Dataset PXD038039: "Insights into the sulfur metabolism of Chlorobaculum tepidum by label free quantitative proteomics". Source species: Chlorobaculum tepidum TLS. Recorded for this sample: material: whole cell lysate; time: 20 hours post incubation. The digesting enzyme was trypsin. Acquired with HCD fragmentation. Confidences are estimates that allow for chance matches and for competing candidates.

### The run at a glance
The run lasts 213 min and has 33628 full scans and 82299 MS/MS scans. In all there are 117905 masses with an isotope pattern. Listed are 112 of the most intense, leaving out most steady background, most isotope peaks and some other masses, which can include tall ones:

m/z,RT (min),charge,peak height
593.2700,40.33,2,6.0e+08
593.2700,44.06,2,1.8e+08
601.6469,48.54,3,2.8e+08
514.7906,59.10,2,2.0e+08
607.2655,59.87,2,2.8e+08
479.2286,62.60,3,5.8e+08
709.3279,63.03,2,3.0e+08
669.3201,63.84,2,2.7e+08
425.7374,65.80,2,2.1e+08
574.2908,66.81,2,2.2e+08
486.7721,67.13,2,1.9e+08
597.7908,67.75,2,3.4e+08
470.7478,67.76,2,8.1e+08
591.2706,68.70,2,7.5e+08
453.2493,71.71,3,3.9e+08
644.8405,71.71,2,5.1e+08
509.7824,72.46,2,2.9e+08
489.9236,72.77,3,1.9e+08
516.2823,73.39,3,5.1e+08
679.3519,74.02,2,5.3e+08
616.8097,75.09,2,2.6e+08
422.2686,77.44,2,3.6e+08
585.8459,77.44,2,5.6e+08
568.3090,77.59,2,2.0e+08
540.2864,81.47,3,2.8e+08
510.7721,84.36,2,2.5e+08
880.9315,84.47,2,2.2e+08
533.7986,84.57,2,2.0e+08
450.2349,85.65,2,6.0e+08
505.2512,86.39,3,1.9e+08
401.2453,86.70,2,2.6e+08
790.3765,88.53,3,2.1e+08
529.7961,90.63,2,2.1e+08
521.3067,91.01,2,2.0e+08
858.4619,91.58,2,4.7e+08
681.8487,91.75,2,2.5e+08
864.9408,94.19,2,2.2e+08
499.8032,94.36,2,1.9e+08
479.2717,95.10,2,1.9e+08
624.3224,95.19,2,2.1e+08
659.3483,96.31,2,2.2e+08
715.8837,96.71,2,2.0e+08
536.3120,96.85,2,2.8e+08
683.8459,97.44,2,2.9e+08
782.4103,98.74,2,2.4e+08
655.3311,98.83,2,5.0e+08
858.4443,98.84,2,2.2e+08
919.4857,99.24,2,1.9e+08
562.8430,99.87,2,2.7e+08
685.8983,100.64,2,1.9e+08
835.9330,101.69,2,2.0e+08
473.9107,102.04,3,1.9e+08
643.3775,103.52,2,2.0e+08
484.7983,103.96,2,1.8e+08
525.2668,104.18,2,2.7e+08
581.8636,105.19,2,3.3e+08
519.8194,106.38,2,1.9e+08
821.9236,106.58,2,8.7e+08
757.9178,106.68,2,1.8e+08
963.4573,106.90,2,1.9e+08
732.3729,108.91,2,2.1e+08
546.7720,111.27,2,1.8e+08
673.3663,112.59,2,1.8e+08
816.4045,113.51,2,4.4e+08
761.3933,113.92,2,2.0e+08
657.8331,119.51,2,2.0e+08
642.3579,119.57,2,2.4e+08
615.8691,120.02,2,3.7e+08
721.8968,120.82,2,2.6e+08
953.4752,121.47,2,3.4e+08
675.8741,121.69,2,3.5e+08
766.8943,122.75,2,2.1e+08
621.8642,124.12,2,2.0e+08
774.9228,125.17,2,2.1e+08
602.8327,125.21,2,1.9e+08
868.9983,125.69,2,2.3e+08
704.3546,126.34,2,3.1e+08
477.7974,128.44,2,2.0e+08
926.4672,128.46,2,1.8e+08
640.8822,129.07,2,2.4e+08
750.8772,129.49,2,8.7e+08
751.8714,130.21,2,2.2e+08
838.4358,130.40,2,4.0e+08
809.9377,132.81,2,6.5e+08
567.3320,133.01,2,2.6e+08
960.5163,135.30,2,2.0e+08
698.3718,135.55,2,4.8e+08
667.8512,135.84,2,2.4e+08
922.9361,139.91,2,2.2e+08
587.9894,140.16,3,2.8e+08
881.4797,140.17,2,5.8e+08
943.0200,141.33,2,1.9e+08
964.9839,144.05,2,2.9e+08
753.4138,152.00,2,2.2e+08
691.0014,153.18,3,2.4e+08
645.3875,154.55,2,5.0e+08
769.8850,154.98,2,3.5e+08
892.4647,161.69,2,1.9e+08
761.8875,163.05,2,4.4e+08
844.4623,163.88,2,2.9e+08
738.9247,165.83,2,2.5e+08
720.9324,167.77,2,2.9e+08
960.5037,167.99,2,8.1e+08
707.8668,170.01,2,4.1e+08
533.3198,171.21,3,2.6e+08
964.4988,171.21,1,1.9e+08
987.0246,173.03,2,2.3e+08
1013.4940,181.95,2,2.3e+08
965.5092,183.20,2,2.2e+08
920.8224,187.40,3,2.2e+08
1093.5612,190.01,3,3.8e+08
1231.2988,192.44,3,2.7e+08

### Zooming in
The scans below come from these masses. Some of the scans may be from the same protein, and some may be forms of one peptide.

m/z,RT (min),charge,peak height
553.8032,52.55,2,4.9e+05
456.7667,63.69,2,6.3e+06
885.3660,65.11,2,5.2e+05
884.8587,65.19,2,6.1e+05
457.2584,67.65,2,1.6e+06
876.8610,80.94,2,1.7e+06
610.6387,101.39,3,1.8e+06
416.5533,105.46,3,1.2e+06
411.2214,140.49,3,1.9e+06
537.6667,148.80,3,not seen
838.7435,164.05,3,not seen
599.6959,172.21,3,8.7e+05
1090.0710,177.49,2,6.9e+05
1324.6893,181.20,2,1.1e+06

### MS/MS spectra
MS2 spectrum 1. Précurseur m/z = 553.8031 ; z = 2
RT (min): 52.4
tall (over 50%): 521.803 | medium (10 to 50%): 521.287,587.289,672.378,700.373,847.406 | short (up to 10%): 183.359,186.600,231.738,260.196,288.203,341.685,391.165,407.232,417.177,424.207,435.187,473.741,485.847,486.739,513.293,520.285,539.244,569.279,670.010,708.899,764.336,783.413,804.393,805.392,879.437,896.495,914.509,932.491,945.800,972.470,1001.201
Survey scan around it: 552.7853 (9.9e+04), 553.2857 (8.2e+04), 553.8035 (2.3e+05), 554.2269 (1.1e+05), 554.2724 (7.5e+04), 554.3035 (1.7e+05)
Putative IDs:
1) RAGNTSIM[Oxidation]LK - strong, 90%
Fragment annotation:
y2: 260.196
y3: 407.232
b6: 587.289
b7: 700.373
b8: 847.406
b8++: 424.207
y9-H2O: 932.491
b6-H2O: 569.279
b7-H2O++: 341.685
b8-CH4SO: 783.413
b9-CH4SO: 896.495
a7: 672.378
p-CH4SO++: 521.803

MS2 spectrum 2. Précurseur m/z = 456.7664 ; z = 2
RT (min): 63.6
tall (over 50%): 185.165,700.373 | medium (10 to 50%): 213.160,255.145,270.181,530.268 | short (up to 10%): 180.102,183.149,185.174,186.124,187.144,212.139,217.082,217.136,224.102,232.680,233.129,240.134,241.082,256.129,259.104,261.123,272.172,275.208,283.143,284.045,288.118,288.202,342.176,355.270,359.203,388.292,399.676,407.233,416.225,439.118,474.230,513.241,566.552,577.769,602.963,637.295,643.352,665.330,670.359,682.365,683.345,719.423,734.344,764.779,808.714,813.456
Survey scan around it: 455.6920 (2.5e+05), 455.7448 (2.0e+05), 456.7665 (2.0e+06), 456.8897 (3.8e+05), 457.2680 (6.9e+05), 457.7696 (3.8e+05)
Putative IDs:
1) VIGINGSPR - very strong, 99%
Fragment annotation:
y2: 272.172
y3: 359.203
y4: 416.225
y5: 530.268
y6: 643.352
y7: 700.373
y8: 813.456
y8++: 407.233
b2: 213.160
b3: 270.181
y2-NH3: 255.145
y3-NH3: 342.176
y5-NH3: 513.241
y7-H2O: 682.365
y7-NH3: 683.345
a2: 185.165
internal-NGS: 259.104

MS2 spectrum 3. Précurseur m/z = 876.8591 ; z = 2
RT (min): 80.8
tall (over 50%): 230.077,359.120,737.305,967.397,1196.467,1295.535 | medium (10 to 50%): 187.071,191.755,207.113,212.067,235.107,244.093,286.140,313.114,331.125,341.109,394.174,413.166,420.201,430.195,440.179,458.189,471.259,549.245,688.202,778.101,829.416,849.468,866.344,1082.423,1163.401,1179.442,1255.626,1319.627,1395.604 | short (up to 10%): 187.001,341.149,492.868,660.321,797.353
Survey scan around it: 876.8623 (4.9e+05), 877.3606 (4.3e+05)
Putative IDs:
1) DGGEVVNDTEGMENMR - very strong, 99%
Fragment annotation:
y3: 420.201
y4: 549.245
y6: 737.305
y7: 866.344
y8: 967.397
y9: 1082.423
y10: 1196.467
y11: 1295.535
b3: 230.077
b4: 359.120
b5: 458.189
y10-NH3: 1179.442
b3-H2O: 212.067
b4-H2O: 341.109
b5-H2O: 440.179
a4: 331.125
a5: 430.195
internal-GE: 187.071
internal-EN: 244.093
internal-GEV: 286.140

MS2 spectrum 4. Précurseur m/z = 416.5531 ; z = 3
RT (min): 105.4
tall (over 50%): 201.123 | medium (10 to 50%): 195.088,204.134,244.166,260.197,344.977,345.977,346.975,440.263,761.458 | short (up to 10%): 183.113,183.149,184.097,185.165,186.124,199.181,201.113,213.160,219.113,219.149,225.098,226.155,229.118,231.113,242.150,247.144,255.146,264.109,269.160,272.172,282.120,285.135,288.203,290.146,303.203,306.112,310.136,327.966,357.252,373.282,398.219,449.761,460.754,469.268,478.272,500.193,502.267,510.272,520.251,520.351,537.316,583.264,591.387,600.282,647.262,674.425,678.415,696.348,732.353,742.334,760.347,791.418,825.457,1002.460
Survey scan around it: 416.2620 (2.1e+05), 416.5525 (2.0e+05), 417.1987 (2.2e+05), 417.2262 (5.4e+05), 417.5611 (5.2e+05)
Putative IDs:
1) DLGHSM[Oxidation]AFLLK - very strong, 99%
Fragment annotation:
y2: 260.197
y3: 373.282
y4: 520.351
y5: 591.387
y7: 825.457
y9++: 510.272
b2: 229.118
y6-CH4SO: 674.425
y7-CH4SO: 761.458
y9-CH4SO++: 478.272
a2: 201.123
internal-GHS-H2O: 264.109
internal-GHS: 282.120
internal-SM[Oxidation]A: 306.112
Likely co-fragmented peptide: FHLSDIPPAPR (3+), giving y2 272.172, b2 285.135, b3 398.219, y4 440.263, y5 537.316, b5 600.282

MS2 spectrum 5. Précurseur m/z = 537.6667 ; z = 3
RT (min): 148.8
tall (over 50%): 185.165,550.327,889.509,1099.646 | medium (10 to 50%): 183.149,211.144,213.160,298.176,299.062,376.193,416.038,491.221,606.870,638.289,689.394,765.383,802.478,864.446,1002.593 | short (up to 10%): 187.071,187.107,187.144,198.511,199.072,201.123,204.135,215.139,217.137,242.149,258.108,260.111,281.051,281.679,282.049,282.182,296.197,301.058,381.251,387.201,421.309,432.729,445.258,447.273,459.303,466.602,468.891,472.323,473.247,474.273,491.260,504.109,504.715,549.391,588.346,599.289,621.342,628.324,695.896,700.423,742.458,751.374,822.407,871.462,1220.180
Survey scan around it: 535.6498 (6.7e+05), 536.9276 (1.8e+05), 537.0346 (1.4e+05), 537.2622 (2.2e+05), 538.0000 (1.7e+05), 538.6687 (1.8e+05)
Putative IDs:
1) LVVSIPLSITEVGKR - very strong, 99%
Fragment annotation:
y4: 459.303
y5: 588.346
y6: 689.394
y7: 802.478
y8: 889.509
y8++: 445.258
y9: 1002.593
y10: 1099.646
y10++: 550.327
y11++: 606.870
b2: 213.160
b4-H2O: 381.251
a2: 185.165
internal-IP-CO: 183.149
internal-VS: 187.107
internal-IT-CO: 187.144
internal-SI: 201.123
internal-IP: 211.144
internal-IT: 215.139
internal-SIP: 298.176
Likely co-fragmented peptide: MLQEAVDALFDNSR (3+), giving y3 376.193, y4 491.221, y5 638.289, y6 751.374, y7 822.407

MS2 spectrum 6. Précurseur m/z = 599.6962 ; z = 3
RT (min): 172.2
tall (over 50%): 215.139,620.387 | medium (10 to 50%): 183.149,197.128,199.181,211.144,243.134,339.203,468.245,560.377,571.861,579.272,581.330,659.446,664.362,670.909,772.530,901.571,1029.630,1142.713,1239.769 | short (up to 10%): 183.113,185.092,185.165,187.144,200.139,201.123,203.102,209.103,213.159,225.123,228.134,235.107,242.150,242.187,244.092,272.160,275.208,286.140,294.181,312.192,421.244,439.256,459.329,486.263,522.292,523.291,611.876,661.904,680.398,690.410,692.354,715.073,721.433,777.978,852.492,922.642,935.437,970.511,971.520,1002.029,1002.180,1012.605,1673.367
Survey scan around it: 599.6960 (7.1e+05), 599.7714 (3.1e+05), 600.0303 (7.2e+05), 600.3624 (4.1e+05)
Putative IDs:
1) EIITTPLQEIVTAIKK - very strong, 99%
Fragment annotation:
y2: 275.208
y4: 459.329
y5: 560.377
y6: 659.446
y7: 772.530
y8: 901.571
y9: 1029.630
y10: 1142.713
y10++: 571.861
y11: 1239.769
y11++: 620.387
y12++: 670.909
y13++: 721.433
y14++: 777.978
b2: 243.134
y9-NH3: 1012.605
y11-NH3++: 611.876
y12-H2O++: 661.904
b2-H2O: 225.123
b4-H2O: 439.256
a2: 215.139
internal-VT-H2O: 183.113
internal-PL-CO: 183.149
internal-TT-H2O: 185.092
internal-IV-CO: 185.165
internal-VT: 201.123
internal-TT: 203.102
internal-PL: 211.144
internal-IV: 213.159
internal-LQ: 242.150
internal-IK: 242.187
internal-VTA: 272.160
internal-TPL-H2O: 294.181
internal-TPL: 312.192
internal-PLQ: 339.203
internal-PLQE: 468.245
internal-PLQEI: 581.330
internal-PLQEIV: 680.398

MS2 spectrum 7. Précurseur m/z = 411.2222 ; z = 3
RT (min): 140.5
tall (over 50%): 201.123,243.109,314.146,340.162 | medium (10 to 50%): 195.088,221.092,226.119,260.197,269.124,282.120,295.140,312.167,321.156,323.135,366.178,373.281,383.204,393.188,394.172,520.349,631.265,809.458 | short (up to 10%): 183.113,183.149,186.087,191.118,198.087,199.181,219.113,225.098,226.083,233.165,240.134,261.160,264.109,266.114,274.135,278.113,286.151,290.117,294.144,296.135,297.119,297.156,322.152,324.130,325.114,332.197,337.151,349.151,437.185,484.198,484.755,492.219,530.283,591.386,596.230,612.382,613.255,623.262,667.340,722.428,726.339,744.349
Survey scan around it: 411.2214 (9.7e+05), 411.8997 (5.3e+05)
Compared with scan 4, this peptide measures about 15.99 Da lighter. Shared peaks include that scan's y2, y3, y4 and y5. Shifted by that mass: scan 4's y7 to 809.458.
Putative IDs:
1) DLGHSMAFLLK - very strong, 99%
Fragment annotation:
y2: 260.197
y3: 373.281
y4: 520.349
y5: 591.386
y6: 722.428
y7: 809.458
b5-H2O: 492.219
b6-H2O: 623.262
a2: 201.123

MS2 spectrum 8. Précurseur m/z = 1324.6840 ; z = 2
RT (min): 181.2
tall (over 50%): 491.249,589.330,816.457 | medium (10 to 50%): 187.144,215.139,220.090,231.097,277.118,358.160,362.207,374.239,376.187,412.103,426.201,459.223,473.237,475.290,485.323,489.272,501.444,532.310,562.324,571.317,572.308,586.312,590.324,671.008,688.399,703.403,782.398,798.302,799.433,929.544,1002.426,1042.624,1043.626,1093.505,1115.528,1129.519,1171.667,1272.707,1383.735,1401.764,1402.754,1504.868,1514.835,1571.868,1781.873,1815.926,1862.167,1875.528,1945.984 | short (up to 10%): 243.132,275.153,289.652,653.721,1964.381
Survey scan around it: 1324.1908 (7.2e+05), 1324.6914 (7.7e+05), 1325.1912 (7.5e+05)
Putative IDs:
1) TIFEVLEDEGIETELIQVGGTNIK picked at isotope +1 - very strong, 99%
Fragment annotation:
y3: 374.239
y4: 475.290
y5: 532.310
y6: 589.330
y7: 688.399
y8: 816.457
y9: 929.544
y10: 1042.624
y11: 1171.667
y12: 1272.707
y13: 1401.764
y14: 1514.835
y15: 1571.868
y17: 1815.926
b2: 215.139
b3: 362.207
b4: 491.249
b5: 590.324
b6: 703.403
y6-H2O: 571.317
y8-NH3: 799.433
b4-H2O: 473.237
b5-H2O: 572.308
b10-H2O: 1115.528
a2: 187.144
a5: 562.324
internal-ET: 231.097
internal-LE: 243.132
internal-FE: 277.118
internal-LED: 358.160
internal-FEV: 376.187
internal-IFEV: 489.272
y10 13C: 1043.626

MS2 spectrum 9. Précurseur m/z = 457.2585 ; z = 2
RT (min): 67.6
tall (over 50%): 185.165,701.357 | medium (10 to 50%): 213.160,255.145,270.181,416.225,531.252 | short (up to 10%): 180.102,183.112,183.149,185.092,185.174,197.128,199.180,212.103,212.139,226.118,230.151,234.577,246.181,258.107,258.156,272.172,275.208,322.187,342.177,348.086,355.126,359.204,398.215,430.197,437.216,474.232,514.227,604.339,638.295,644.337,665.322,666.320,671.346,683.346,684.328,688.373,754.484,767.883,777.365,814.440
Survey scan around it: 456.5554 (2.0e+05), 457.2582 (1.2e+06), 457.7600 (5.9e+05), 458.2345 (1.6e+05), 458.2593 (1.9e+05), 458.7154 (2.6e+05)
Against scan 2, the neutral mass is about 0.98 Da heavier. The peaks in common include scan 2's b2, b3, y2, y3 and y4. Moved by the same mass: that scan's y5 to 531.252, y6 to 644.337, y7 to 701.357, y8 to 814.440.
Putative IDs:
1) VIGIN[Deamidated]GSPR - very strong, 99%
Fragment annotation:
y2: 272.172
y3: 359.204
y4: 416.225
y5: 531.252
y6: 644.337
y7: 701.357
y8: 814.440
b2: 213.160
b3: 270.181
y2-NH3: 255.145
y3-NH3: 342.177
y4-H2O: 398.215
y5-NH3: 514.227
y7-H2O: 683.346
y7-NH3: 684.328
a2: 185.165
internal-SP: 185.092

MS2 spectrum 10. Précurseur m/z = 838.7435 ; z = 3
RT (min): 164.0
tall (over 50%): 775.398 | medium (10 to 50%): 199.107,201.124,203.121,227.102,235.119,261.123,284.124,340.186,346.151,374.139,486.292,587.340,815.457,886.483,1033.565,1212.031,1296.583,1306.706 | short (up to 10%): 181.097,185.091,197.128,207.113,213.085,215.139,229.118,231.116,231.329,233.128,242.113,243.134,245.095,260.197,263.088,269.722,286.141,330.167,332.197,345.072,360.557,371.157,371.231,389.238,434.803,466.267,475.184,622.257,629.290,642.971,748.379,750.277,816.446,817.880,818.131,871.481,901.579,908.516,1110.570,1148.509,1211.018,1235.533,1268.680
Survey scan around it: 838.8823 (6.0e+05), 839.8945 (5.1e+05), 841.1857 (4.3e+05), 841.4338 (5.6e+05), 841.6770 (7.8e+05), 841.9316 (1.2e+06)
Putative IDs:
1) MVEADGM[Oxidation]ILGSPTYFADITPELK - strong, 85%
Fragment annotation:
y2: 260.197
y3: 389.238
y4: 486.292
y5: 587.340
y7: 815.457
y8: 886.483
y9: 1033.565
b2: 231.116
b7: 750.277
y3-H2O: 371.231
a2: 203.121

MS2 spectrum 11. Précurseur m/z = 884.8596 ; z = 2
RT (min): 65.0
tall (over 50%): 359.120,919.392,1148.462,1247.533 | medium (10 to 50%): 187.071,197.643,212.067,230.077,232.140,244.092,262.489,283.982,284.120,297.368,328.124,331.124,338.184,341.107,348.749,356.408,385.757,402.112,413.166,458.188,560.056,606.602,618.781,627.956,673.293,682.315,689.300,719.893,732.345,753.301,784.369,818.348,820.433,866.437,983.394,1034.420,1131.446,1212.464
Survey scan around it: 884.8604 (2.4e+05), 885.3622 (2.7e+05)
Putative IDs:
1) DGGEVVNDTEGMENM[Oxidation]R - weak, 45%
2) DGGEVVNDTEGM[Oxidation]ENMR - weak, 45%
The site of the modification is ambiguous.
Fragment annotation, assuming the first:
y6: 753.301
y8: 983.394
y10: 1212.464
b3: 230.077
b4: 359.120
b5: 458.188
y6-CH4SO: 689.300
y8-CH4SO: 919.392
y9-CH4SO: 1034.420
y10-CH4SO: 1148.462
y11-CH4SO: 1247.533
y15-H2O++: 818.348
b3-H2O: 212.067
b4-H2O: 341.107
a4: 331.124
internal-GGE: 244.092

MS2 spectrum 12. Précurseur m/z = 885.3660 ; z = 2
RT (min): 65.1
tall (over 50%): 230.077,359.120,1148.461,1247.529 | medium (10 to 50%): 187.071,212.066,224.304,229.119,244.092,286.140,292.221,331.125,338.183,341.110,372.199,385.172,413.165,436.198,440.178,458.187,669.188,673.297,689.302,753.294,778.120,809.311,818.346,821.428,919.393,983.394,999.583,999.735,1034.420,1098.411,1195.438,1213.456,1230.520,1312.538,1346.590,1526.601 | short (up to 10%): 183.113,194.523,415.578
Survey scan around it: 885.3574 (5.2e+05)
Putative IDs:
1) DGGEVVNDTEGMENM[Oxidation]R picked at isotope +1 - moderate, 75%
2) DGGEVVN[Deamidated]DTEGMENM[Oxidation]R - very weak, 10%
A deamidated peptide is hard to tell from a heavier isotope of the unmodified one.
Fragment annotation, assuming the first:
y3: 436.198
y6: 753.294
y8: 983.394
y9: 1098.411
b3: 230.077
b4: 359.120
b5: 458.187
y3-CH4SO: 372.199
y6-CH4SO: 689.302
y8-CH4SO: 919.393
y9-CH4SO: 1034.420
y10-CH4SO: 1148.461
y10-NH3: 1195.438
y11-CH4SO: 1247.529
y15-H2O++: 818.346
b3-H2O: 212.066
b4-H2O: 341.110
b5-H2O: 440.178
a4: 331.125
internal-GGE: 244.092
internal-GEV: 286.140

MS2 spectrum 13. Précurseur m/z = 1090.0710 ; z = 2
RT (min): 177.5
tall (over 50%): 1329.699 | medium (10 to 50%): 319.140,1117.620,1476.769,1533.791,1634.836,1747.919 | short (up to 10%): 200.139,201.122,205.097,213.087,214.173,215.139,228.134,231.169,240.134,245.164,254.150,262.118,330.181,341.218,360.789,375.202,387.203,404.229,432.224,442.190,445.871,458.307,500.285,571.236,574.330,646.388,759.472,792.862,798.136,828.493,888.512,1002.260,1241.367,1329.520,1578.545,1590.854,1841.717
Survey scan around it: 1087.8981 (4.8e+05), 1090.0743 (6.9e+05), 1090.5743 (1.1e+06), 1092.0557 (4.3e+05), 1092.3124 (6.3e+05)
Putative IDs:
1) GFNLLTGFPDTQEISTAVLR - very strong, 99%
Fragment annotation:
y4: 458.307
y6: 646.388
y7: 759.472
y8: 888.512
y10: 1117.620
y12: 1329.699
y13: 1476.769
y14: 1533.791
y15: 1634.836
y16: 1747.919
b2: 205.097
b3: 319.140
b4: 432.224
a4: 404.229
internal-NL-CO: 200.139
internal-IS: 201.122
internal-PD: 213.087
internal-LT: 215.139
internal-NL: 228.134
internal-FN: 262.118
internal-NLL: 341.218
internal-FNL: 375.202
internal-PDTQ: 442.190
internal-PDTQE: 571.236

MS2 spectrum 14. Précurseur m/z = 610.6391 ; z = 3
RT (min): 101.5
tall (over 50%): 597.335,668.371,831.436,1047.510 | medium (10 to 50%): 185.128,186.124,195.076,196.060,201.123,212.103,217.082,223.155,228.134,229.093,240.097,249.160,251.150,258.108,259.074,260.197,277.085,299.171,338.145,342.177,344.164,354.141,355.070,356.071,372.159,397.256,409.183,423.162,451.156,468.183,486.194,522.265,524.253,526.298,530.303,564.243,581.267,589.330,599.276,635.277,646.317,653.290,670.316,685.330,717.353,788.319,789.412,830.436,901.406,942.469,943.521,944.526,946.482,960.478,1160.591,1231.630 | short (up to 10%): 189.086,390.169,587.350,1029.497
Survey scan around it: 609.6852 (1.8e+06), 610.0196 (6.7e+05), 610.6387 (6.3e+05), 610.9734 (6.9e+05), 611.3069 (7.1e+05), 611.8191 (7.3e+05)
Putative IDs:
1) EQNNLAISEYAAEHIK - very strong, 99%
Fragment annotation:
y2: 260.197
y3: 397.256
y4: 526.298
y5: 597.335
y5++: 299.171
y6: 668.371
y7: 831.436
y8: 960.478
y9: 1047.510
y9++: 524.253
y10: 1160.591
y11: 1231.630
b2: 258.108
b4: 486.194
b5: 599.276
b6: 670.316
y8-H2O: 942.469
y9-H2O: 1029.497
b2-H2O: 240.097
b3-H2O: 354.141
b4-H2O: 468.183
b5-H2O: 581.267
b6-NH3: 653.290
internal-LA: 185.128
internal-SE-CO: 189.086
internal-IS: 201.123
internal-SE: 217.082
internal-HI-CO: 223.155
internal-NL: 228.134
internal-NN: 229.093
internal-HI: 251.150
internal-AEH: 338.145
internal-NNL: 342.177
internal-AAEH: 409.183

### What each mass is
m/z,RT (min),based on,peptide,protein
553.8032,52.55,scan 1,RAGNTSIM[Oxidation]LK,NADPH-dependent FMN reductase-like domain-containing protein (Q8KCW0)
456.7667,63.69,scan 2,VIGINGSPR,NADPH-dependent FMN reductase-like domain-containing protein (Q8KCW0)
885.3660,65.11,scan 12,DGGEVVNDTEGMENM[Oxidation]R picked at isotope +1 (uncertain),NADPH-dependent FMN reductase-like domain-containing protein (Q8KCW0)
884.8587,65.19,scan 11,DGGEVVNDTEGMENM[Oxidation]R (site uncertain),NADPH-dependent FMN reductase-like domain-containing protein (Q8KCW0)
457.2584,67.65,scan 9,VIGIN[Deamidated]GSPR,NADPH-dependent FMN reductase-like domain-containing protein (Q8KCW0)
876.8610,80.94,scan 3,DGGEVVNDTEGMENMR,NADPH-dependent FMN reductase-like domain-containing protein (Q8KCW0)
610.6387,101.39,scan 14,EQNNLAISEYAAEHIK,mreB-2
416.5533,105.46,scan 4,DLGHSM[Oxidation]AFLLK,NADPH-dependent FMN reductase-like domain-containing protein (Q8KCW0)
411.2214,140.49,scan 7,DLGHSMAFLLK,NADPH-dependent FMN reductase-like domain-containing protein (Q8KCW0)
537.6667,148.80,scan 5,LVVSIPLSITEVGKR,mreB-2
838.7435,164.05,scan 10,MVEADGM[Oxidation]ILGSPTYFADITPELK,NADPH-dependent FMN reductase-like domain-containing protein (Q8KCW0)
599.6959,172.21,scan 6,EIITTPLQEIVTAIKK,mreB-2
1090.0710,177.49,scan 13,GFNLLTGFPDTQEISTAVLR,mreB-2
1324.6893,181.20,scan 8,TIFEVLEDEGIETELIQVGGTNIK picked at isotope +1,NADPH-dependent FMN reductase-like domain-containing protein (Q8KCW0)

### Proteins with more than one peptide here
- Scans 1, 2, 3, 4, 7, 8, 9, 10, 11 and 12: 6 peptides of NADPH-dependent FMN reductase-like domain-containing protein (CT1300, Q8KCW0). These scans cover residues 3-45, 75-97 and 162-188 of its 192 residues.
- Scans 5, 6, 13 and 14: 4 peptides of Cell shape-determining protein MreB (mreB-2, Q8KCF2). These scans cover residues 107-121, 201-216 and 235-270 of its 351 residues.